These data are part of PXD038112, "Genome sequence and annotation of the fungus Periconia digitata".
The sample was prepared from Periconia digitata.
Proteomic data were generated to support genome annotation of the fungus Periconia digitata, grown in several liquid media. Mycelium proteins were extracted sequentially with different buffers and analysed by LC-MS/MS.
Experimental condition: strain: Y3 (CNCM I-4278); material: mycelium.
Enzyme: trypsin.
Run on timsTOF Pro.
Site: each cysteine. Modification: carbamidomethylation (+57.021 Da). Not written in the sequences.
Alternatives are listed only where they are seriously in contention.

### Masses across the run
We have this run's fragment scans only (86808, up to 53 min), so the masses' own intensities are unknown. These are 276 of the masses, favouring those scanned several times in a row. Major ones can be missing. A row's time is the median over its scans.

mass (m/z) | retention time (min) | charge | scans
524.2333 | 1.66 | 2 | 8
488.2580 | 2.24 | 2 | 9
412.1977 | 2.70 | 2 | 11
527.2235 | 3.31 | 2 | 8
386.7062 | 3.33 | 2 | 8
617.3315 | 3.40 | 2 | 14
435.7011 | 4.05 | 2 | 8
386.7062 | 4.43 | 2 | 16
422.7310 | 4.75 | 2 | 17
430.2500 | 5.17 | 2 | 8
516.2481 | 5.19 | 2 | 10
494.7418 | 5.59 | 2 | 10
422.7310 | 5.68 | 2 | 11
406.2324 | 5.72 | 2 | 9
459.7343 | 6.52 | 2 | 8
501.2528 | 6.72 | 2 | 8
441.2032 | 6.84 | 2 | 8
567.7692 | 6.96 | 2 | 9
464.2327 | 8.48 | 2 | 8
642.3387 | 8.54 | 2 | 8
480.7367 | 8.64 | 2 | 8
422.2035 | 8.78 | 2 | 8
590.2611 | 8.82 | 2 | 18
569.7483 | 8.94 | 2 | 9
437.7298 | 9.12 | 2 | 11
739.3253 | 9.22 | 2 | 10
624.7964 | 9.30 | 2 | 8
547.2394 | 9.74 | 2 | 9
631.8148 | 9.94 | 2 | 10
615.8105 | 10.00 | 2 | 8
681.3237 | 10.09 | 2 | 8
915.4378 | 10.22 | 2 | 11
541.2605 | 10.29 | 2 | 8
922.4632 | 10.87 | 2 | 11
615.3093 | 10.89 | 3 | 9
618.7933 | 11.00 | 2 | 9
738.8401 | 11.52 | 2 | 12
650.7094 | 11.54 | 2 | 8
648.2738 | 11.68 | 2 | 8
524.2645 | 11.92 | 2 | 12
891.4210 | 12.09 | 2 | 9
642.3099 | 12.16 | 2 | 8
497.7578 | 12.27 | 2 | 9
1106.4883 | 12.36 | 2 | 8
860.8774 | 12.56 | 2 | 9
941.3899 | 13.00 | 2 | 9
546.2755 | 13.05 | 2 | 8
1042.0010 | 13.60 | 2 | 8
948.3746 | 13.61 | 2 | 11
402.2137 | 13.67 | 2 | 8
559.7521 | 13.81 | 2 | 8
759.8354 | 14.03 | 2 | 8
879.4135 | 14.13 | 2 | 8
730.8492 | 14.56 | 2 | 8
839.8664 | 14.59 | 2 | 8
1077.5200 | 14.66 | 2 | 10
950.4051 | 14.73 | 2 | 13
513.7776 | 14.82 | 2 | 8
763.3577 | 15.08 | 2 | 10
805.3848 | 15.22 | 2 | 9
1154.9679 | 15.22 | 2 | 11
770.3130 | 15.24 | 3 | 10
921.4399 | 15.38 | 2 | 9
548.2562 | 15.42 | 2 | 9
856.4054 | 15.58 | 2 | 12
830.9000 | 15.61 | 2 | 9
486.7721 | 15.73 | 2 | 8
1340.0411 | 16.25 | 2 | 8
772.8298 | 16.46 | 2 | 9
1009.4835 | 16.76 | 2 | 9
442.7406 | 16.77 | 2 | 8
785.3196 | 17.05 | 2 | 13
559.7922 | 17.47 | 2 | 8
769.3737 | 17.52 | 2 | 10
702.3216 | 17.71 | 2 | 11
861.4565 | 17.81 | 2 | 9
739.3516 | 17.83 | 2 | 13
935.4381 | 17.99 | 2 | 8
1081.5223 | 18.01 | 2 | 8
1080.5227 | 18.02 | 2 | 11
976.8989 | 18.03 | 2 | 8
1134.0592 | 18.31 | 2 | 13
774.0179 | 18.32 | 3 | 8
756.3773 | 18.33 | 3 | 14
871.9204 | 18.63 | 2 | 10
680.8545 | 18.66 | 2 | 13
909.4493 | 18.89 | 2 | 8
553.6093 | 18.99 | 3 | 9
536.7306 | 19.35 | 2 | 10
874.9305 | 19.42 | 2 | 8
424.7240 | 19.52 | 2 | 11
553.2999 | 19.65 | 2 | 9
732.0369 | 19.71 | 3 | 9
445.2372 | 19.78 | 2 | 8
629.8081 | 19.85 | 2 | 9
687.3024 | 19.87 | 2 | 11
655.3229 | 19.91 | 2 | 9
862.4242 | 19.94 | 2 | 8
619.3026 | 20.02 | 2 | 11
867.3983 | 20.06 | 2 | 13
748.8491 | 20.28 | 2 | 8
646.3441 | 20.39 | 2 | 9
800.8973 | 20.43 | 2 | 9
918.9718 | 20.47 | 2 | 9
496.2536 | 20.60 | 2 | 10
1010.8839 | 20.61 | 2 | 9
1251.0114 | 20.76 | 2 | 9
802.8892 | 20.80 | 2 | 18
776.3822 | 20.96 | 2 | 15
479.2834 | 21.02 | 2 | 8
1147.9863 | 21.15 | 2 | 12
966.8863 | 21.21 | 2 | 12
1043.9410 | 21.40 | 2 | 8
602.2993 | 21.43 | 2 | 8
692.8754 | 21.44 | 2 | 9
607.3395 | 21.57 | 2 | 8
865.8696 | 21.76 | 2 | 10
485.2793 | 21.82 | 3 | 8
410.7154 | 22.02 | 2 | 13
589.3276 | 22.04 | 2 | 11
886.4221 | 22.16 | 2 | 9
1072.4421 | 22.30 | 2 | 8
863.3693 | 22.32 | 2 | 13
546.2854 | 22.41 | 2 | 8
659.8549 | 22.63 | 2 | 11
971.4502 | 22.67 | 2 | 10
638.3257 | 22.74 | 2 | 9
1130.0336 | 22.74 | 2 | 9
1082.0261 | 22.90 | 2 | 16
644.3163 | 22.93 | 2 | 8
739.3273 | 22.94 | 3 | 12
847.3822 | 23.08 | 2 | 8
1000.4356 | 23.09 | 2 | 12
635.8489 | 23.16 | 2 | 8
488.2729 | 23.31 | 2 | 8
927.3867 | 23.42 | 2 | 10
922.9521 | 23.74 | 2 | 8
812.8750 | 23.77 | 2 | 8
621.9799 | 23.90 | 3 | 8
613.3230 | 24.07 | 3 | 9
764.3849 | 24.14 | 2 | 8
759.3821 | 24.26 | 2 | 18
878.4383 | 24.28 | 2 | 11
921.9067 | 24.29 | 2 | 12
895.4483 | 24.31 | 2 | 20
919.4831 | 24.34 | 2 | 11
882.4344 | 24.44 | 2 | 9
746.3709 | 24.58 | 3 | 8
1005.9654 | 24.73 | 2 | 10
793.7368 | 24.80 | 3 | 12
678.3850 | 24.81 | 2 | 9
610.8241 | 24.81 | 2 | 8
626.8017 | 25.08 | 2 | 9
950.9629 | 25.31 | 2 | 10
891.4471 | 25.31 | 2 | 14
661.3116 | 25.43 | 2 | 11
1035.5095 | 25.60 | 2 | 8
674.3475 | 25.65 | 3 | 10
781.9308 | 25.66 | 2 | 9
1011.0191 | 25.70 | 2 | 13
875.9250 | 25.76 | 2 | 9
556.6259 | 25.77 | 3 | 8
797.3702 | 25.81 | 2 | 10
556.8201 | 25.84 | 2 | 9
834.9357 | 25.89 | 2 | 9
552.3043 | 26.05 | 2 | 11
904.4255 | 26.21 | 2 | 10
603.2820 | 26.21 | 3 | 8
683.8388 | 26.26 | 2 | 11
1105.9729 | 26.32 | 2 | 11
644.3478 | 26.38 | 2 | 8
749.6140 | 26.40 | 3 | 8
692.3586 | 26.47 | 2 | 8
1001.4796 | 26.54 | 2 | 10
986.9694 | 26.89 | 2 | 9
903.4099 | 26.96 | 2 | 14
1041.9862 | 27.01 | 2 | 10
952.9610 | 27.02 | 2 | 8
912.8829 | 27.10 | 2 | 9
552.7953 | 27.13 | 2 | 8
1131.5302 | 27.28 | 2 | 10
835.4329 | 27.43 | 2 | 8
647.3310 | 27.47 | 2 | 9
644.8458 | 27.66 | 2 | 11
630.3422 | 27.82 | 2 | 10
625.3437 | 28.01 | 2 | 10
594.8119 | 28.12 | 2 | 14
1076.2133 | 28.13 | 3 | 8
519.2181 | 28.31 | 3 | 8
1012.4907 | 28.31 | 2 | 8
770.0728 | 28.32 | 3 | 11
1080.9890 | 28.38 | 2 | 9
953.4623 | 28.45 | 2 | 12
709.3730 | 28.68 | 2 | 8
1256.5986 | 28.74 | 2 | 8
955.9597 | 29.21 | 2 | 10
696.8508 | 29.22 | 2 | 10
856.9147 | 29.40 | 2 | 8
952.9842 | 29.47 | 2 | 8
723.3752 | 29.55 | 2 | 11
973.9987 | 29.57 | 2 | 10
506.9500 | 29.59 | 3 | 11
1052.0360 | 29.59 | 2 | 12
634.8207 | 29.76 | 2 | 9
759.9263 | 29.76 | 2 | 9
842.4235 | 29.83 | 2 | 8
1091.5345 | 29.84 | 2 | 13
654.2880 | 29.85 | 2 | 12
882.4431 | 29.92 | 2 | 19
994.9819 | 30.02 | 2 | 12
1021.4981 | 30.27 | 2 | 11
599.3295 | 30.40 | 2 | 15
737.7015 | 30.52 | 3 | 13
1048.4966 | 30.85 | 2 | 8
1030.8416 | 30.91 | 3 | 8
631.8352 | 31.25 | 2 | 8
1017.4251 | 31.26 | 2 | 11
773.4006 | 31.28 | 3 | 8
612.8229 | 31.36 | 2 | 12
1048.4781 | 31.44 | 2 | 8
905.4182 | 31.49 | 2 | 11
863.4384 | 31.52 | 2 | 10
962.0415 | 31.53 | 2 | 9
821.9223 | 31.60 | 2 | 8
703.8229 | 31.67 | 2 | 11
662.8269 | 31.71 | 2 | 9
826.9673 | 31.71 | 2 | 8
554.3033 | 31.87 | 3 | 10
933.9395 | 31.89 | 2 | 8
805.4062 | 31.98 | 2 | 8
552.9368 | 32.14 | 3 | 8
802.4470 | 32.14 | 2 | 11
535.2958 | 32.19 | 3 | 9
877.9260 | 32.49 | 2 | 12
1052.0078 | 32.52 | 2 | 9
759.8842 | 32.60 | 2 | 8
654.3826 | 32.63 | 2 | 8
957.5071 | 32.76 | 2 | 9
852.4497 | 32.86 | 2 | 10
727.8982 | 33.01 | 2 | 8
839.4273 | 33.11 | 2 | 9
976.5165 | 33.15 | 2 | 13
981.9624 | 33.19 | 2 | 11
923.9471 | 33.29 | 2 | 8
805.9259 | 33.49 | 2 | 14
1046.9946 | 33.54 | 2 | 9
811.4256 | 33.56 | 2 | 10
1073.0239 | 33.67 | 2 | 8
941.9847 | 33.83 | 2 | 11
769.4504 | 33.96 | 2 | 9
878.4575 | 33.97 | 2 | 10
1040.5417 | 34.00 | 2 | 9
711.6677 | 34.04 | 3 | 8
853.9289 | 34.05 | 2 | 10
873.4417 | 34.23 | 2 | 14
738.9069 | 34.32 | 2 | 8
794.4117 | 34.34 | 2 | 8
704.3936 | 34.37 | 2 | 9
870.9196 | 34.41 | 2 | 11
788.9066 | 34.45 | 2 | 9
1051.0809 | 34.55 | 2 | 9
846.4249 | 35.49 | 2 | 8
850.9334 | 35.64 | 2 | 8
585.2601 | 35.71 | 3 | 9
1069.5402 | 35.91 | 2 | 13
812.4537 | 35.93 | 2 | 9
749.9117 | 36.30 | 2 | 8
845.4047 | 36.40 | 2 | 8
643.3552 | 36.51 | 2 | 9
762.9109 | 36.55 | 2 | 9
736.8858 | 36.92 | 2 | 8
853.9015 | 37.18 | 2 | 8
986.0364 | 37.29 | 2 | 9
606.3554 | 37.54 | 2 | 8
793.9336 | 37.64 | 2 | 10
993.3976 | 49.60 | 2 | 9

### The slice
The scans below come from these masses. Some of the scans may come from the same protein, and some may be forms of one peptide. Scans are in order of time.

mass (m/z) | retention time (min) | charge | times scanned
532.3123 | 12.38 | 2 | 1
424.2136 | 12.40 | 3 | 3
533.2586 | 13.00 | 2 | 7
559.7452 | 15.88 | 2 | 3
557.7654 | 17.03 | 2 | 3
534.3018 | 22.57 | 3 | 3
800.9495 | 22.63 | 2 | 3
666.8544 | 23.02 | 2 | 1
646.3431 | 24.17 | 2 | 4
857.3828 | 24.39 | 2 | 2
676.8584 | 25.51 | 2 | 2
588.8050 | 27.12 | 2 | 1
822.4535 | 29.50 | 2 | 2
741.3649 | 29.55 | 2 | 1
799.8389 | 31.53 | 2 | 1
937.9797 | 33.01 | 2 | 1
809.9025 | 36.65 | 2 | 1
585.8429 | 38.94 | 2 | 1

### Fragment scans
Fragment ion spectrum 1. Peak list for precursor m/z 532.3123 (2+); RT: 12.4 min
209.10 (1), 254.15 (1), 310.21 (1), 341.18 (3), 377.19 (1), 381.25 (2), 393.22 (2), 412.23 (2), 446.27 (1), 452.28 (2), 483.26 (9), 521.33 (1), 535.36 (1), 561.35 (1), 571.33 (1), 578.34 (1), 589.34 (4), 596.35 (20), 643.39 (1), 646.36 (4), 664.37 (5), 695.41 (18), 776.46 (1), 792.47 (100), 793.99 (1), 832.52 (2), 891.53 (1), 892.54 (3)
Peak labels: y8 = 792.47, y6 = 596.35, y7 = 695.41, y5 = 483.26, internal-PVLAAH = 589.34, y3 = 341.18, y4 = 412.23, internal-PVLAA = 452.28, internal-LAAH = 393.22, internal-PVLA = 381.25, internal-AH = 209.10, y9++ = 446.27, b3-H2O = 254.15, y9 = 891.53
Proposed peptide: ATVPVLAAHGK
Confidence: 99%
Lower-ranked matches: none
Protein: nitric oxide dioxygenase (PDIGIT_LOCUS3741, A0A9W4U6J2)

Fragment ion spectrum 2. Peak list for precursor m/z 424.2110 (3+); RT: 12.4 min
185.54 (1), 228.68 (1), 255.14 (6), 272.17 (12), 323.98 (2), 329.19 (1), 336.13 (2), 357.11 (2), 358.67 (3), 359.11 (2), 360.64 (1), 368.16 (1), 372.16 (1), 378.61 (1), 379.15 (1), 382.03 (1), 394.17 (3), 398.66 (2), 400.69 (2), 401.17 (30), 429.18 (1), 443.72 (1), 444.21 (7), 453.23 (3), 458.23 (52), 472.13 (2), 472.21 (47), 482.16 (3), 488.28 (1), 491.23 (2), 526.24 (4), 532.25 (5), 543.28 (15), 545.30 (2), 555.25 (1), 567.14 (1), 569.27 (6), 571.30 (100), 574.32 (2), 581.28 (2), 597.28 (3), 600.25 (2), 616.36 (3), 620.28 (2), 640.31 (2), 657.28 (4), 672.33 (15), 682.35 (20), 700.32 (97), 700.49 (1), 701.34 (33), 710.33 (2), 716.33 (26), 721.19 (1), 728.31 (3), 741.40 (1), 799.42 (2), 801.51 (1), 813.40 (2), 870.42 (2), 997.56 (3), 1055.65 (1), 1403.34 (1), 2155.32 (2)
Peak labels: b6 = 700.32, y4 = 458.23, b4 = 472.21, b3 = 401.17, y6-H2O = 682.35, y2 = 272.17, a4 = 444.21, y2-NH3 = 255.14, b7 = 813.40, b8 = 870.42, b9-H2O++ = 491.23, y7 = 799.42
Proposed peptide: REDAVEIGEPR
Confidence: 99%
Lower-ranked matches: none
Protein: nitric oxide dioxygenase (PDIGIT_LOCUS3741, A0A9W4U6J2)

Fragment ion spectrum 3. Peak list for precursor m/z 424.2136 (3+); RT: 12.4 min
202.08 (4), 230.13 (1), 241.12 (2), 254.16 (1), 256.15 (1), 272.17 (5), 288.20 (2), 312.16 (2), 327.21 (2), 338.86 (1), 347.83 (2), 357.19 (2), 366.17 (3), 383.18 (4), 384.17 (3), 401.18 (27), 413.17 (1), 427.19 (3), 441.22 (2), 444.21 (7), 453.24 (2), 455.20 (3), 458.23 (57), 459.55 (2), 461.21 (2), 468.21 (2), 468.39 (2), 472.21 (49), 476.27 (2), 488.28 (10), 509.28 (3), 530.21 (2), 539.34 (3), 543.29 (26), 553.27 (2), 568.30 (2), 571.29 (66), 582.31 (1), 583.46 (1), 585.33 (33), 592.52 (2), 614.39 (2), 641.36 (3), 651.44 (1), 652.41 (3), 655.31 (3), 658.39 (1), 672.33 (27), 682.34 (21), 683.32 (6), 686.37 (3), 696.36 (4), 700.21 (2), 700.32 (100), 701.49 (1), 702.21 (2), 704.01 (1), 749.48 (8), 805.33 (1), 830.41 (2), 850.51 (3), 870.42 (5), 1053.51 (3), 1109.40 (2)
Same precursor as scan 2 and at about the same time. Shared peaks include that scan's b3, b4, b6, b8, y2 and y4.
Peak labels: b6 = 700.32, y4 = 458.23, b4 = 472.21, b3 = 401.18, a6 = 672.33, y6-H2O = 682.34, a4 = 444.21, y6-NH3 = 683.32, y2 = 272.17, b8 = 870.42, b5-H2O = 553.27, y2-H2O = 254.16
Proposed peptide: REDAVEIGEPR
Confidence: 99%
Lower-ranked matches: none
Protein: nitric oxide dioxygenase (PDIGIT_LOCUS3741, A0A9W4U6J2)

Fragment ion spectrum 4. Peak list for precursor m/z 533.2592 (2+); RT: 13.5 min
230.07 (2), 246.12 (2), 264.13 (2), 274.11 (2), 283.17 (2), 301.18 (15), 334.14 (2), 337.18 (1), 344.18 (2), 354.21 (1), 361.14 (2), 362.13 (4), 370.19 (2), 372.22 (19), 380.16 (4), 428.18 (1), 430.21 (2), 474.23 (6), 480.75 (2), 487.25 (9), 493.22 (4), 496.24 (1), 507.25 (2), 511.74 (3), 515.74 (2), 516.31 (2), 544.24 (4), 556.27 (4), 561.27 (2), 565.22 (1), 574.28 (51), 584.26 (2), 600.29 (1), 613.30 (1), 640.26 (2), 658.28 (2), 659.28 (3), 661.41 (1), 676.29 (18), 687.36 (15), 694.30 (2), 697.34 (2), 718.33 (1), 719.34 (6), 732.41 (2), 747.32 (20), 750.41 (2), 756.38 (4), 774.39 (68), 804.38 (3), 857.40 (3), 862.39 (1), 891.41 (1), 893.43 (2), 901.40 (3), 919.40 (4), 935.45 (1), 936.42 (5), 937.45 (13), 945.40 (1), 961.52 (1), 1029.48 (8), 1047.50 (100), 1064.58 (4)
Peak labels: y8 = 774.39, y6 = 574.28, b7-H2O = 747.32, y4 = 372.22, b6-H2O = 676.29, y7 = 687.36, y3 = 301.18, y9 = 937.45, y5 = 487.25, b4-H2O = 474.23, y6-H2O = 556.27, y8-H2O = 756.38, b3-NH3 = 362.13, b9-H2O = 901.40, a2 = 264.13, b6 = 694.30, b3-H2O = 361.14, b8 = 862.39, y4-H2O = 354.21
Proposed peptide: QYSLSDAPGK
Confidence: 99%
Lower-ranked matches: none
Protein: nitric oxide dioxygenase (PDIGIT_LOCUS3741, A0A9W4U6J2)

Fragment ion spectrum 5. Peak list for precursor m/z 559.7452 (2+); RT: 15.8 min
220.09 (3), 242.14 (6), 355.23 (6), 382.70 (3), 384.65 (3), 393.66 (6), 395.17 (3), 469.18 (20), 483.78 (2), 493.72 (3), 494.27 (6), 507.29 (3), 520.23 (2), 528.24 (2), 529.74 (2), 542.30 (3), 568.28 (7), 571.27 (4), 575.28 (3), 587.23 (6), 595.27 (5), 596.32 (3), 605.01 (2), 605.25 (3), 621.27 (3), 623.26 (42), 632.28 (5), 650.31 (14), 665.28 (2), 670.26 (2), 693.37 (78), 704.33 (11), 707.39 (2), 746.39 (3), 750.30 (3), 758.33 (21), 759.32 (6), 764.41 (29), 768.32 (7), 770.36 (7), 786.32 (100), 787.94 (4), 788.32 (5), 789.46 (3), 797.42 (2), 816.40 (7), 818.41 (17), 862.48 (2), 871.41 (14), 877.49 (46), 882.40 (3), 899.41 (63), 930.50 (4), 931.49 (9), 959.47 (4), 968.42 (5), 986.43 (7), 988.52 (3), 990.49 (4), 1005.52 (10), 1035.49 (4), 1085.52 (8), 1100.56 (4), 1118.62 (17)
Peak labels: b7 = 786.32, b8 = 899.41, b6 = 623.26, b4 = 469.18, y6 = 650.31, a8 = 871.41, b9 = 986.43, b7-H2O = 768.32, b7++ = 393.66, b9-H2O = 968.42, y2 = 220.09, b7-H2O++ = 384.65, b9++ = 493.72, b6-H2O = 605.25
Proposed peptide: HMAEPGYLSN
Confidence: 95%
Lower-ranked matches: none
Protein: nitric oxide dioxygenase (PDIGIT_LOCUS3741, A0A9W4U6J2)

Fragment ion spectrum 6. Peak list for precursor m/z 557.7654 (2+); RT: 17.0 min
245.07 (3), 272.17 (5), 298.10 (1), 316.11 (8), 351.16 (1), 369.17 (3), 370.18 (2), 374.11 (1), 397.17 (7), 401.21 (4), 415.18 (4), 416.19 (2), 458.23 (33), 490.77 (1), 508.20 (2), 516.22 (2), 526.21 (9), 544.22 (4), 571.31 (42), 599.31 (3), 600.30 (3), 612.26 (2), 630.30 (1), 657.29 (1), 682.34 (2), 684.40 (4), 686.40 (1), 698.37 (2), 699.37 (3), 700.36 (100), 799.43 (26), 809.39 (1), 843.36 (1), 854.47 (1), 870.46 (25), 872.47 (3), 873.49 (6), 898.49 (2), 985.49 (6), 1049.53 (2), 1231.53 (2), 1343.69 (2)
Relative to scan 2, the neutral mass is about 156.09 Da lighter. Shared peaks include scan 2's y2, y4 and y7. Shifted by that mass: that scan's b3 to 245.07 (b2 here), b4 to 316.11 (b3 here), b6 to 544.22 (b5 here), b7 to 657.29 (b6 here).
Peak labels: y6 = 700.36, y5 = 571.31, y4 = 458.23, y7 = 799.43, y8 = 870.46, b5-H2O = 526.21, b3 = 316.11, b4-H2O = 397.17, y9 = 985.49, y2 = 272.17, b5 = 544.22, b4 = 415.18, y3 = 401.21, b2 = 245.07, y6-H2O = 682.34, a5 = 516.22, b3-H2O = 298.10, b8 = 843.36, b6 = 657.29
Proposed peptide: EDAVEIGEPR
Confidence: 99%
Lower-ranked matches: none
Protein: nitric oxide dioxygenase (PDIGIT_LOCUS3741, A0A9W4U6J2)

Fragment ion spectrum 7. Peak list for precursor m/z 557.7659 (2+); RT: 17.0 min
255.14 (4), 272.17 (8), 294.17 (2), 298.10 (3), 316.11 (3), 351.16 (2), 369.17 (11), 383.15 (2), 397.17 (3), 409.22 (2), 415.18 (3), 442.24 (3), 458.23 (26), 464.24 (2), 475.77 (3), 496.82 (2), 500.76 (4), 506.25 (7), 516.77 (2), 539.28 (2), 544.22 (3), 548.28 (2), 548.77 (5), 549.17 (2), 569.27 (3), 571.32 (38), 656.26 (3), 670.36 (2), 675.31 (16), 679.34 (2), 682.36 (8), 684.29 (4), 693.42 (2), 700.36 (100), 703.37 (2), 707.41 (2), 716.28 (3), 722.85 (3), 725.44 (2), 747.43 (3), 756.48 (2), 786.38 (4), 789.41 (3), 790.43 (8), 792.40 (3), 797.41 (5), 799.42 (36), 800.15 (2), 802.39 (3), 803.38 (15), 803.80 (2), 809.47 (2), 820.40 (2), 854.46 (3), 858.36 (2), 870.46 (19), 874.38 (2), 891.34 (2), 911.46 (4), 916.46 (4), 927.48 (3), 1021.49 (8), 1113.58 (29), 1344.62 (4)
Same precursor as scan 6 and at about the same time. Shared peaks include that scan's b4, b5, y2, y4, y5, y6, y7 and y8.
Peak labels: y6 = 700.36, y5 = 571.32, y7 = 799.42, y4 = 458.23, y8 = 870.46, y6-H2O = 682.36, y2 = 272.17, y2-NH3 = 255.14, b4-H2O = 397.17, b5 = 544.22, b3 = 316.11, b3-H2O = 298.10, b4 = 415.18
Proposed peptide: EDAVEIGEPR
Confidence: 99%
Lower-ranked matches: none
Protein: nitric oxide dioxygenase (PDIGIT_LOCUS3741, A0A9W4U6J2)

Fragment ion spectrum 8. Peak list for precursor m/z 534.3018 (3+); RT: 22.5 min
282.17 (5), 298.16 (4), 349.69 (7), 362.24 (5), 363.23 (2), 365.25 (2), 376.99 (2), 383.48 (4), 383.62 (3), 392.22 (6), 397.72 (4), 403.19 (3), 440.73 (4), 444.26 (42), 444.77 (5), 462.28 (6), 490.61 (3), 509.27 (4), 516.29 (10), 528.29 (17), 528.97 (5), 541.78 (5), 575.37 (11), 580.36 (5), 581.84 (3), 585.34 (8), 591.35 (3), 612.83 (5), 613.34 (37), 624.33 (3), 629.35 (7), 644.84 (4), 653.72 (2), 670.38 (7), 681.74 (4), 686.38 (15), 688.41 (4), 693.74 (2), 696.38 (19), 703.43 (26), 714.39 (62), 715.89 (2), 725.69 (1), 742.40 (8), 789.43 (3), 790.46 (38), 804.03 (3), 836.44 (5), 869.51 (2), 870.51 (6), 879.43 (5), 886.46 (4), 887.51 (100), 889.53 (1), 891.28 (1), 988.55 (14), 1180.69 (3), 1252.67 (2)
Peak labels: y8 = 887.51, b7 = 714.39, y8++ = 444.26, y7 = 790.46, b6 = 613.34, y6 = 703.43, b7-H2O = 696.38, prec-H2O+++ = 528.29, y9 = 988.55, y5 = 575.37, internal-PHAPL = 516.29, a6 = 585.34, y4 = 462.28, b9-H2O++ = 440.73, y11-NH3++ = 591.35, internal-PLTPSQ = 624.33, y11-H2O = 1180.69, y8-H2O = 869.51
Proposed peptide: PPHAPLTPSQITTIK
Confidence: 90%
Lower-ranked matches: none
Protein: nitric oxide dioxygenase (PDIGIT_LOCUS3741, A0A9W4U6J2)

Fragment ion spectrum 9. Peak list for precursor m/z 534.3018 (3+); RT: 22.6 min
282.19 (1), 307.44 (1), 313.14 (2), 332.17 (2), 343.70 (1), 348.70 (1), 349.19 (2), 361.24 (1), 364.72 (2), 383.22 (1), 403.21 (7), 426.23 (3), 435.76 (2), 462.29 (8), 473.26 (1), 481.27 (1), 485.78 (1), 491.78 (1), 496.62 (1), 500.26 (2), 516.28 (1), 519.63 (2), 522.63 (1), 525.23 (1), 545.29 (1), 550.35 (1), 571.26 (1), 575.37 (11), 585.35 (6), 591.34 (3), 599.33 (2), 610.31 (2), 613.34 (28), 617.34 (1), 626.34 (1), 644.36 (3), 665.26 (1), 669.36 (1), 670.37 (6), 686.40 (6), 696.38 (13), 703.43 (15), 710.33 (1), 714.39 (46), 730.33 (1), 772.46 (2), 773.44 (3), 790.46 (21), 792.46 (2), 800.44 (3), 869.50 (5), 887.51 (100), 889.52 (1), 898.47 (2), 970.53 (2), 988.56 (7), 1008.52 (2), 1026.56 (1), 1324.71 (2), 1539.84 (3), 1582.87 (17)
The same precursor as scan 8 and at about the same time. Shared peaks include that scan's b6, b7, y4, y5, y6, y7, y8 and y9.
Peak labels: y8 = 887.51, b7 = 714.39, b6 = 613.34, y7 = 790.46, y6 = 703.43, b7-H2O = 696.38, y5 = 575.37, y4 = 462.29, b4 = 403.21, y9 = 988.56, a6 = 585.35, y6-NH3 = 686.40, y8-H2O = 869.50, y7-NH3 = 773.44, y11-NH3++ = 591.34, b10-H2O = 1008.52, b3 = 332.17, b5 = 500.26, b9 = 898.47, y3 = 361.24, internal-PHAPLT = 617.34, b7-H2O++ = 348.70, y9-H2O++ = 485.78
Proposed peptide: PPHAPLTPSQITTIK
Confidence: 99%
Lower-ranked matches: none
Protein: nitric oxide dioxygenase (PDIGIT_LOCUS3741, A0A9W4U6J2)

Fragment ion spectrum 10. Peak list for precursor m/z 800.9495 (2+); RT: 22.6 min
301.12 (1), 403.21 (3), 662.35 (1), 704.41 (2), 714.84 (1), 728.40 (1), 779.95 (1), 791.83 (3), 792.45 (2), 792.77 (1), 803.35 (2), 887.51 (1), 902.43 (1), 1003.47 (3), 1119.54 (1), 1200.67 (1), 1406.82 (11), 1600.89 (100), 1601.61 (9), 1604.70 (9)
Peak labels: y13 = 1406.82, b4 = 403.21, prec-NH3++ = 792.45, b13-H2O++ = 662.35, y8 = 887.51
Proposed peptide: PPHAPLTPSQITTIK
Confidence: 60%
Lower-ranked matches: anything else (40%)
Protein: nitric oxide dioxygenase (PDIGIT_LOCUS3741, A0A9W4U6J2), if the peptide is right

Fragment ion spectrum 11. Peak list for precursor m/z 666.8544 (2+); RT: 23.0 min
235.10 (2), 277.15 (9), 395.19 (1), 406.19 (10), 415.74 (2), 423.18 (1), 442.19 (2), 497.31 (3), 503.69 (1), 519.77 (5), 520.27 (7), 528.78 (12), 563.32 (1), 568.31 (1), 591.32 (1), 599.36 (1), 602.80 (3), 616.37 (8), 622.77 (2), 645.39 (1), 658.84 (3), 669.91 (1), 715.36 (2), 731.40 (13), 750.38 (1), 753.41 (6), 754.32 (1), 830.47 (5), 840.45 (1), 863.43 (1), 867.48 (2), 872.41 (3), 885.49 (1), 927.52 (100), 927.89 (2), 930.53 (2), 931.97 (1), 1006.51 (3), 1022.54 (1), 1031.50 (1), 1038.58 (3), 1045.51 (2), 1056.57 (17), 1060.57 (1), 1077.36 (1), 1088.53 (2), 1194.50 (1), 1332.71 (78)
Peak labels: y8 = 927.52, y9 = 1056.57, y6 = 731.40, y9++ = 528.78, b3 = 406.19, b2 = 277.15, y5 = 616.37, y9-NH3++ = 520.27, y7 = 830.47, y7++ = 415.74
Proposed peptide: YLEPVDEALKR
Confidence: 99%
Lower-ranked matches: none
Protein: nitric oxide dioxygenase (PDIGIT_LOCUS3741, A0A9W4U6J2)

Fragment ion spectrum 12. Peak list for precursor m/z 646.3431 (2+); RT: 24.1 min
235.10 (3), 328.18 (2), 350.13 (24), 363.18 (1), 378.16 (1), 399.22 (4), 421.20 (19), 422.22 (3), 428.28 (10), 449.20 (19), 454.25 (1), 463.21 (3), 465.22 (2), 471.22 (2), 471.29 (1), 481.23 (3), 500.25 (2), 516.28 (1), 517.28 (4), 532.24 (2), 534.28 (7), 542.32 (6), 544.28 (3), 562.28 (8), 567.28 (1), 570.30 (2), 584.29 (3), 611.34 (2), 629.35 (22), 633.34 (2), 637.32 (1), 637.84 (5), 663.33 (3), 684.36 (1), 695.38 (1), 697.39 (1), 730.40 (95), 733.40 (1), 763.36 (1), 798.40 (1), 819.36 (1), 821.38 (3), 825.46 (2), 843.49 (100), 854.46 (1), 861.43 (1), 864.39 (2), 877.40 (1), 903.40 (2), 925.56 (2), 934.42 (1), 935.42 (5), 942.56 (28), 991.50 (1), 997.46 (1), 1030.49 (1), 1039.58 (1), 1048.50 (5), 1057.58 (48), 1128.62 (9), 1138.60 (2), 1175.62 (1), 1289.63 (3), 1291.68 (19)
Peak labels: y8 = 843.49, y7 = 730.40, y10 = 1057.58, y9 = 942.56, b3 = 350.13, y6 = 629.35, a4 = 421.20, b4 = 449.20, prec = 1291.68, y4 = 428.28, y11 = 1128.62, b5 = 562.28, a5 = 534.28, y5 = 542.32, prec-NH3++ = 637.84, internal-ADVI = 399.22, b6 = 663.33, b2 = 235.10, b5-H2O = 544.28, y8-H2O = 825.46, b8 = 864.39, y6-H2O = 611.34, internal-DVI = 328.18, y10-H2O = 1039.58, prec-H2O++ = 637.32
Proposed peptide: YADVITSNPALK
Confidence: 99%
Lower-ranked matches: none
Protein: nitric oxide dioxygenase (PDIGIT_LOCUS3741, A0A9W4U6J2)

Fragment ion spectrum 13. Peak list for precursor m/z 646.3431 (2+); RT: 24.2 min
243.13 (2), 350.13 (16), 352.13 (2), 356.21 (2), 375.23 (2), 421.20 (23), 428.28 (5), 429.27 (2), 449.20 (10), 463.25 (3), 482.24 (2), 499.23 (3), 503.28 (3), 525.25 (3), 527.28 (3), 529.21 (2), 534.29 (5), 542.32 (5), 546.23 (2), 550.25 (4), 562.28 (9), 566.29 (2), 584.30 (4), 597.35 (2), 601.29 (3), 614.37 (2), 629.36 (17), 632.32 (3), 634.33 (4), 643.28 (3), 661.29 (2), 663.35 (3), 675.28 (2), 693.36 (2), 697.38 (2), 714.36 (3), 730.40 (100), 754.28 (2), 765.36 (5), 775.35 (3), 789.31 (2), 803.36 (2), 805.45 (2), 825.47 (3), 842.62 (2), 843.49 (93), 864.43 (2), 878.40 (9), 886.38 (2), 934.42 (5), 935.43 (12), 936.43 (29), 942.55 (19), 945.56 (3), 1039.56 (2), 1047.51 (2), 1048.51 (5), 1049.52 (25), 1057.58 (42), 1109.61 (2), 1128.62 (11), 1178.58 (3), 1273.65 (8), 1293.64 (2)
The same precursor as scan 12 and at about the same time. The peaks in common include scan 12's y4, y5, y6, y7, y8, y9, y10 and y11.
Peak labels: y7 = 730.40, y8 = 843.49, y10 = 1057.58, a4 = 421.20, y9 = 942.55, y6 = 629.36, b3 = 350.13, y11 = 1128.62, b4 = 449.20, b5 = 562.28, y4 = 428.28, y5 = 542.32, a5 = 534.29, y8-H2O = 825.47, y10-H2O = 1039.56
Proposed peptide: YADVITSNPALK
Confidence: 99%
Lower-ranked matches: none
Protein: nitric oxide dioxygenase (PDIGIT_LOCUS3741, A0A9W4U6J2)

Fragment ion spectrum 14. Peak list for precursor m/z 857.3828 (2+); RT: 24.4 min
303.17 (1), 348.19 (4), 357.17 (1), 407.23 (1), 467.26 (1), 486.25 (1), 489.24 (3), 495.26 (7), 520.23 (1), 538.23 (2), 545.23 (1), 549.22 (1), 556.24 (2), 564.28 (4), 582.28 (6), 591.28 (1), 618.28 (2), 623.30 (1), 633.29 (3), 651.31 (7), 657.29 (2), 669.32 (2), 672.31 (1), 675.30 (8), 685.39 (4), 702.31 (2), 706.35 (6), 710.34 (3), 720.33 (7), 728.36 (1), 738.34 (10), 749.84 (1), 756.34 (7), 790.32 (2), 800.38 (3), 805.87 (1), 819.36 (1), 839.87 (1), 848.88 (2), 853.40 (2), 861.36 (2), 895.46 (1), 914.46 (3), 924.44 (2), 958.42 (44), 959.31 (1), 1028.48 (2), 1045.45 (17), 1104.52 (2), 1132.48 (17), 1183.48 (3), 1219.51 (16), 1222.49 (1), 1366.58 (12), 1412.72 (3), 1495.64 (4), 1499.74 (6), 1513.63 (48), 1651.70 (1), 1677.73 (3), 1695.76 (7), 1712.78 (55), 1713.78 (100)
Peak labels: y14 = 1513.63, y9 = 958.42, y10 = 1045.45, y11 = 1132.48, y12 = 1219.51, y13 = 1366.58, b7-H2O = 738.34, y6 = 675.30, b6-H2O = 651.31, b4 = 495.26, b7 = 756.34, b5 = 582.28, b3 = 348.19, b5-H2O = 564.28, y14-H2O = 1495.64, y4 = 489.24, prec-NH3++ = 848.88, y5 = 618.28, y8 = 861.36, y7 = 790.32, b9 = 924.44, b6 = 669.32, b8 = 853.40, y6-H2O = 657.29, a4 = 467.26
Proposed peptide: TVFFSSSPADGEEQGR
Confidence: 99%
Lower-ranked matches: none
Protein: nitric oxide dioxygenase (PDIGIT_LOCUS3741, A0A9W4U6J2)

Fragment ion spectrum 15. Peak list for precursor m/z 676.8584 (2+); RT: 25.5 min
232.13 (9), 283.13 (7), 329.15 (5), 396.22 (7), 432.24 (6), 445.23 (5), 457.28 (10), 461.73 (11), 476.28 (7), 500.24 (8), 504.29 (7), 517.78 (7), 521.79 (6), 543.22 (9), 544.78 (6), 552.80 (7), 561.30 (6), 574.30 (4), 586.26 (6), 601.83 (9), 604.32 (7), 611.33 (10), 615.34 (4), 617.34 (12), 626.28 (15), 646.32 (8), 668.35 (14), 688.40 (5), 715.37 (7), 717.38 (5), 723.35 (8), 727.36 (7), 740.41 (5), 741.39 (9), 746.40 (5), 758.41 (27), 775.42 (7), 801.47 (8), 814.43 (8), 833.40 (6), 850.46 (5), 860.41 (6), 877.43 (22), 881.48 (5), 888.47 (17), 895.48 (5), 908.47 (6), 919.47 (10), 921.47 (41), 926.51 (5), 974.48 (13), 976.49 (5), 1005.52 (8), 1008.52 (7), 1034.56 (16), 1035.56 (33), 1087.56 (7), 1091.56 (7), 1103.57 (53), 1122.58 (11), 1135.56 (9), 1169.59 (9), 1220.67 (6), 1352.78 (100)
Peak labels: b10-H2O = 1103.57, b8 = 921.47, b7 = 758.41, y8 = 877.43, b9 = 1034.56, prec-NH3++ = 668.35, b11-H2O++ = 601.83, b7-NH3 = 741.39, y2 = 232.13, y9 = 1005.52, y6 = 723.35, b4 = 476.28, b10-NH3++ = 552.80, b9++ = 517.78, b11 = 1220.67, y4 = 432.24, y8-NH3 = 860.41, b10++ = 561.30, b7-H2O = 740.41
Proposed peptide: LAYKPGQYISVN
Confidence: 99%
Lower-ranked matches: none
Protein: nitric oxide dioxygenase (PDIGIT_LOCUS3741, A0A9W4U6J2)

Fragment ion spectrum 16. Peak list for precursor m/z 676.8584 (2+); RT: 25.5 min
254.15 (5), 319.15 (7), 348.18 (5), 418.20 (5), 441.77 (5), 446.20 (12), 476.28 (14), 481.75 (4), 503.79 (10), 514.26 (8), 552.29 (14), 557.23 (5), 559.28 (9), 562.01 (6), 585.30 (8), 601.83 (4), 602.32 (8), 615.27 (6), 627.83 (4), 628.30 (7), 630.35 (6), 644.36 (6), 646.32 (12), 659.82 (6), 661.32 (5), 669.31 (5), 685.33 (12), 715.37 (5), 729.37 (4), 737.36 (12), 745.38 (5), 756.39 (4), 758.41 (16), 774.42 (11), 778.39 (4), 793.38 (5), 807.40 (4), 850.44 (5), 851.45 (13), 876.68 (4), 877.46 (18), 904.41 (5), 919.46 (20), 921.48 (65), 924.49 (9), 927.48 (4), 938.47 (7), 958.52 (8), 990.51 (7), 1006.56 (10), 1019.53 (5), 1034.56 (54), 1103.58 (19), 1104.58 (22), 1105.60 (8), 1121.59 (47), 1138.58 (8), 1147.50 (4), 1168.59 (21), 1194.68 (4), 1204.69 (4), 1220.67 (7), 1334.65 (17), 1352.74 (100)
Same precursor as scan 15 and at about the same time. Shared peaks include that scan's b4, b7, b8, b9 and b11.
Peak labels: b8 = 921.48, b9 = 1034.56, b10 = 1121.59, b10-NH3 = 1104.58, y10 = 1168.59, b10-H2O = 1103.58, y8 = 877.46, b7 = 758.41, b10-H2O++ = 552.29, b4 = 476.28, internal-PGQYIS = 646.32, a9 = 1006.56, internal-PGQYI = 559.28, b11-NH3++ = 602.32, y3 = 319.15, b11 = 1220.67, b6 = 630.35, b11-H2O++ = 601.83
Proposed peptide: LAYKPGQYISVN
Confidence: 99%
Lower-ranked matches: none
Protein: nitric oxide dioxygenase (PDIGIT_LOCUS3741, A0A9W4U6J2)

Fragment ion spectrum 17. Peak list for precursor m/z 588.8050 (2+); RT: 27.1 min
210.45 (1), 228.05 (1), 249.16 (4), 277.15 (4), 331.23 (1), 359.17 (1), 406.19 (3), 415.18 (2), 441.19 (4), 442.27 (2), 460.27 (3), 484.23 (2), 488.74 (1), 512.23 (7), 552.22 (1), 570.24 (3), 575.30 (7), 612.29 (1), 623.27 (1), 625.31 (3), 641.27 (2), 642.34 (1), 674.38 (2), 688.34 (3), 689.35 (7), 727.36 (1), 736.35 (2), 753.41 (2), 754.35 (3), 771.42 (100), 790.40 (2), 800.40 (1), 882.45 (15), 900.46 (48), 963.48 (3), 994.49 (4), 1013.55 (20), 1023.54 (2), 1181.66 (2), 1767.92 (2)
Compared with scan 11, the neutral mass is about 156.10 Da lighter. The peaks in common include that scan's b2 and b3. Moved by the same mass: scan 11's y5 to 460.27 (y4 here), y6 to 575.30 (y5 here), y7 to 674.38 (y6 here), y8 to 771.42 (y7 here), y9 to 900.46 (y8 here).
Peak labels: y7 = 771.42, y8 = 900.46, y9 = 1013.55, y8-H2O = 882.45, internal-PVDEA = 512.23, y5 = 575.30, a2 = 249.16, internal-EPVD = 441.19, b2 = 277.15, y4 = 460.27, internal-PVDEAL = 625.31, b3 = 406.19, y6 = 674.38, y7-H2O = 753.41, internal-VDEA = 415.18, y4-H2O = 442.27, y3 = 331.23
Proposed peptide: YLEPVDEALK
Confidence: 99%
Lower-ranked matches: none
Protein: nitric oxide dioxygenase (PDIGIT_LOCUS3741, A0A9W4U6J2)

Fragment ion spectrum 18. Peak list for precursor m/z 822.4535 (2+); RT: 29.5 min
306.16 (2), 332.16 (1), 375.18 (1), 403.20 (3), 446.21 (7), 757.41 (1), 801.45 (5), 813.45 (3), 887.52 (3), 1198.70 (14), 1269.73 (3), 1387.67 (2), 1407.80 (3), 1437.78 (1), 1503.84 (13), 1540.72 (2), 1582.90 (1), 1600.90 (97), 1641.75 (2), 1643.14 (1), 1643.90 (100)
Peak labels: prec = 1643.90, y11 = 1198.70, y14 = 1503.84, b4 = 446.21, y8 = 887.52, prec-H2O++ = 813.45, y12 = 1269.73, b7 = 757.41, b3 = 375.18
Proposed peptide: (carb)-PPHAPLTPSQITTIK
Confidence: 35%
Lower-ranked matches: anything else (65%)
Protein: nitric oxide dioxygenase (PDIGIT_LOCUS3741, A0A9W4U6J2), if the peptide is right

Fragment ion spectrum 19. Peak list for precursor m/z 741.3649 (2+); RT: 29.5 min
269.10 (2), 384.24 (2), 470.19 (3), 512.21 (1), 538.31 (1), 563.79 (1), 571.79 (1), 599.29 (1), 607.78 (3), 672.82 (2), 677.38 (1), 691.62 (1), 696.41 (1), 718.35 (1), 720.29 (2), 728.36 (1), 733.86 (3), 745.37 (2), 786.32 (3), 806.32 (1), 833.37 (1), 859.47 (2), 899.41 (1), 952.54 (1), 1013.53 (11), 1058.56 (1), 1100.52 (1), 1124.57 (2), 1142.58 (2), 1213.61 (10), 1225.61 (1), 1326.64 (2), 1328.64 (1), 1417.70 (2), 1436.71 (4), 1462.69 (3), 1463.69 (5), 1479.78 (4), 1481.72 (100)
Peak labels: y9 = 1013.53, y11 = 1213.61, b7 = 786.32, y7 = 859.47, y10-H2O = 1124.57, b2 = 269.10, b12 = 1326.64, y12++ = 672.82, y10 = 1142.58, y6 = 696.41, b8 = 899.41, y10++ = 571.79
Proposed peptide: HMAEPGYLSNILH
Confidence: 99%
Lower-ranked matches: none
Protein: nitric oxide dioxygenase (PDIGIT_LOCUS3741, A0A9W4U6J2)

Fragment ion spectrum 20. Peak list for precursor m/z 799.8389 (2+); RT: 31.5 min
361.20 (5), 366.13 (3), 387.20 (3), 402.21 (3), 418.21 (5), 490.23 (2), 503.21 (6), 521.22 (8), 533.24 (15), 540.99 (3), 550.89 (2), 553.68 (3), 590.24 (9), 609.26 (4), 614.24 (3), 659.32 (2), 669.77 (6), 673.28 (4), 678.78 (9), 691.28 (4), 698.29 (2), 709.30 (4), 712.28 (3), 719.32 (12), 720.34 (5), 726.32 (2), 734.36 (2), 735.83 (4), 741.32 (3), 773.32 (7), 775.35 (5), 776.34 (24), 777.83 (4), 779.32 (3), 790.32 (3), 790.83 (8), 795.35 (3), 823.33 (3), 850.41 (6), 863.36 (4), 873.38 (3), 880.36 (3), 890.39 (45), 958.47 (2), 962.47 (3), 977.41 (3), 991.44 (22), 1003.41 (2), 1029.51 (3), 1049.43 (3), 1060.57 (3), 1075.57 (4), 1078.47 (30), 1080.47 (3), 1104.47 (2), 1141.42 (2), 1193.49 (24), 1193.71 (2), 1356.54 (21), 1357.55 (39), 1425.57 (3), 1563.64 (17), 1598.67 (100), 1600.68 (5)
Peak labels: prec = 1598.67, y7 = 890.39, y9 = 1078.47, y10 = 1193.49, y6 = 776.34, y8 = 991.44, y11 = 1356.54, y4 = 533.24, y5 = 719.32, b5-H2O = 590.24, y11++ = 678.78, prec-H2O++ = 790.83, b4 = 521.22, b4-H2O = 503.21, y11-H2O++ = 669.77, y2 = 361.20, y3 = 418.21, b6 = 709.30, b6-H2O = 691.28, b8 = 880.36, b9-NH3 = 1049.43, a7 = 795.35, b7 = 823.33, internal-YDS = 366.13, y12-H2O++ = 726.32
Proposed peptide: ELYDSTNGWDGWR
Confidence: 99%
Lower-ranked matches: none
Protein: nitric oxide dioxygenase (PDIGIT_LOCUS3741, A0A9W4U6J2)

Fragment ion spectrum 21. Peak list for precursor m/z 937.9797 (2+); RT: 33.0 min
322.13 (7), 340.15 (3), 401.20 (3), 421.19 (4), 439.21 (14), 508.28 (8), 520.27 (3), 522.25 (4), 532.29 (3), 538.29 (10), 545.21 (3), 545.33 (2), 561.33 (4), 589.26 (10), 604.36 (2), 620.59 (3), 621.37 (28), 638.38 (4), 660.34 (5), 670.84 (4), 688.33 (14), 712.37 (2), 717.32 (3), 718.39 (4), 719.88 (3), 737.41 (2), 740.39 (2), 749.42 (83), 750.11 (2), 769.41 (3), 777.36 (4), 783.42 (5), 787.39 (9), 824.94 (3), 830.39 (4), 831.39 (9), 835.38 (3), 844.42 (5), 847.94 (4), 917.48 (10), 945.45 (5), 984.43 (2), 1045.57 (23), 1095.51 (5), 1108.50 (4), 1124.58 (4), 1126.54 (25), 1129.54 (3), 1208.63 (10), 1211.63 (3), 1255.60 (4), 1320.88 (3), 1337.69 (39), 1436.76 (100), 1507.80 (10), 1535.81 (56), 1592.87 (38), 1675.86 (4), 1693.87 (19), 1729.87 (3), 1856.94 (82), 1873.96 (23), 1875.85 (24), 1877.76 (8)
Peak labels: b13 = 1436.76, b7 = 749.42, b14 = 1535.81, b12 = 1337.69, b15 = 1592.87, b6 = 621.37, y10 = 1126.54, b10 = 1045.57, b16 = 1693.87, y4 = 439.21, internal-PAQYEV = 688.33, internal-PAQYE = 589.26, y5 = 538.29, b11 = 1208.63, b5 = 508.28, y3-H2O = 322.13, b12-H2O++ = 660.34, b16-H2O = 1675.86, y10-H2O = 1108.50, y7 = 830.39, y3 = 340.15, y5-H2O = 520.27
Proposed peptide: HASLVIQPAQYEVVGTY
Confidence: 98%
Lower-ranked matches: none
Protein: nitric oxide dioxygenase (PDIGIT_LOCUS3741, A0A9W4U6J2)

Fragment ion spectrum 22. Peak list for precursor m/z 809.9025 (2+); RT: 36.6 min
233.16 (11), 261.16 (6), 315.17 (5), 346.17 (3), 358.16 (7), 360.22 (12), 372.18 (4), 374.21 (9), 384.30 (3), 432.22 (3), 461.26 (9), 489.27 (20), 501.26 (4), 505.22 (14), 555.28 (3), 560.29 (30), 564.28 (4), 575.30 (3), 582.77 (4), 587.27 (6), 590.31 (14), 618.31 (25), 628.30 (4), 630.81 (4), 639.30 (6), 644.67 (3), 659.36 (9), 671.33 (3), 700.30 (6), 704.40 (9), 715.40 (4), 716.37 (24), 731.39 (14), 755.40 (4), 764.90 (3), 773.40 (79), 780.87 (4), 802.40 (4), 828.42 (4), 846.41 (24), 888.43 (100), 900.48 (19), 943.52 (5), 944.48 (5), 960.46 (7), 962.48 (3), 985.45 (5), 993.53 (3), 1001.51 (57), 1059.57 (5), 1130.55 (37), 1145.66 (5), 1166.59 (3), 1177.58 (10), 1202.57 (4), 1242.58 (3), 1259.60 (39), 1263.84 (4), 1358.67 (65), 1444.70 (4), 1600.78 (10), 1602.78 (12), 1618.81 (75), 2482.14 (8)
Peak labels: y8 = 888.43, y7 = 773.40, prec = 1618.81, y12 = 1358.67, y9 = 1001.51, y11 = 1259.60, y10 = 1130.55, y4 = 560.29, b5 = 618.31, y6 = 716.37, b7 = 846.41, b4 = 489.27, a5 = 590.31, b6 = 731.39, b3 = 360.22, a2 = 233.16, y3 = 374.21, y5 = 659.36, b9 = 960.46, b2 = 261.16, b7-H2O = 828.42, y9++ = 501.26, b13 = 1444.70, y11-NH3 = 1242.58, y12-NH3++ = 671.33
Proposed peptide: LFVEELDGGVWQAR
Confidence: 99%
Lower-ranked matches: none
Protein: nitric oxide dioxygenase (PDIGIT_LOCUS3741, A0A9W4U6J2)

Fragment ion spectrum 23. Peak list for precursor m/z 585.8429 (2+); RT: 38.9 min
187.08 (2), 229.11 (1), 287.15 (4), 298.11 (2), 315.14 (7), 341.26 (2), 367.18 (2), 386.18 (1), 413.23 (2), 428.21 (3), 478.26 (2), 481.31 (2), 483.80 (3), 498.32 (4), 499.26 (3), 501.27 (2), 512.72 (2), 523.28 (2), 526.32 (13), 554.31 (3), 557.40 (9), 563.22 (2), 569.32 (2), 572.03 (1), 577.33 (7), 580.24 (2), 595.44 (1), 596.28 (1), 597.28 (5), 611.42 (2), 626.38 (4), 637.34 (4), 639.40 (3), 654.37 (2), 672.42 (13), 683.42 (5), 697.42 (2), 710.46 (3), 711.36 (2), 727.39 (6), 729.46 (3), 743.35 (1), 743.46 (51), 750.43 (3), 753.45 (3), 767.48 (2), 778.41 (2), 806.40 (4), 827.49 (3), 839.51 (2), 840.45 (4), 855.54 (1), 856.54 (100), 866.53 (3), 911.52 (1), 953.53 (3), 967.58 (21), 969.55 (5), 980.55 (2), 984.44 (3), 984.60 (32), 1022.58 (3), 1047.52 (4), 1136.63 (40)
Peak labels: y8 = 856.54, y7 = 743.46, y9 = 984.60, y9-NH3 = 967.58, y6 = 672.42, y5 = 557.40, b2 = 315.14, prec-NH3++ = 577.33, b7 = 840.45, a2 = 287.15, b4 = 499.26, y9-H2O++ = 483.80, b8 = 953.53, b2-NH3 = 298.11, y8-NH3 = 839.51, b5-H2O = 596.28
Proposed peptide: WQLADLLIAK
Confidence: 99%
Lower-ranked matches: none
Protein: nitric oxide dioxygenase (PDIGIT_LOCUS3741, A0A9W4U6J2)

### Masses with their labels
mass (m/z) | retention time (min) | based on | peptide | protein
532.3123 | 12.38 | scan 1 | ATVPVLAAHGK | nitric oxide dioxygenase (A0A9W4U6J2)
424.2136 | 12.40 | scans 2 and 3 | REDAVEIGEPR | nitric oxide dioxygenase (A0A9W4U6J2)
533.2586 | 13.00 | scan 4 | QYSLSDAPGK | nitric oxide dioxygenase (A0A9W4U6J2)
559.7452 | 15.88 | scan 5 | HMAEPGYLSN | nitric oxide dioxygenase (A0A9W4U6J2)
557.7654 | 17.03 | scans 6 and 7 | EDAVEIGEPR | nitric oxide dioxygenase (A0A9W4U6J2)
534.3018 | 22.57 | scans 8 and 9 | PPHAPLTPSQITTIK | nitric oxide dioxygenase (A0A9W4U6J2)
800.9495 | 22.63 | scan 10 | PPHAPLTPSQITTIK (uncertain) | nitric oxide dioxygenase (A0A9W4U6J2), if the peptide is right
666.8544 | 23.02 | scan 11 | YLEPVDEALKR | nitric oxide dioxygenase (A0A9W4U6J2)
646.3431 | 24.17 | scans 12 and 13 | YADVITSNPALK | nitric oxide dioxygenase (A0A9W4U6J2)
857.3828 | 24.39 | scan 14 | TVFFSSSPADGEEQGR | nitric oxide dioxygenase (A0A9W4U6J2)
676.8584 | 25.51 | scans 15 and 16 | LAYKPGQYISVN | nitric oxide dioxygenase (A0A9W4U6J2)
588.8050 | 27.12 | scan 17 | YLEPVDEALK | nitric oxide dioxygenase (A0A9W4U6J2)
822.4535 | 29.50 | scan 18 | (carb)-PPHAPLTPSQITTIK (only a guess) | nitric oxide dioxygenase (A0A9W4U6J2), if the peptide is right
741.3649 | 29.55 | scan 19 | HMAEPGYLSNILH | nitric oxide dioxygenase (A0A9W4U6J2)
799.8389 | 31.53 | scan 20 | ELYDSTNGWDGWR | nitric oxide dioxygenase (A0A9W4U6J2)
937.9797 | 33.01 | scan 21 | HASLVIQPAQYEVVGTY | nitric oxide dioxygenase (A0A9W4U6J2)
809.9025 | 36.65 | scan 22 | LFVEELDGGVWQAR | nitric oxide dioxygenase (A0A9W4U6J2)
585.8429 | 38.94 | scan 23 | WQLADLLIAK | nitric oxide dioxygenase (A0A9W4U6J2)

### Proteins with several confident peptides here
- Scans 1, 2, 3, 4, 5, 6, 7, 8, 9, 11, 12, 13, 14, 15, 16, 17, 19, 20, 21, 22 and 23: 16 peptides of nitric oxide dioxygenase (PDIGIT_LOCUS3741, A0A9W4U6J2). These scans cover residues 2-27, 34-45, 90-106, 132-141, 144-156, 174-184, 189-224, 233-256 and 345-360 of its 426 residues. Scans 10 and 18 may belong here too.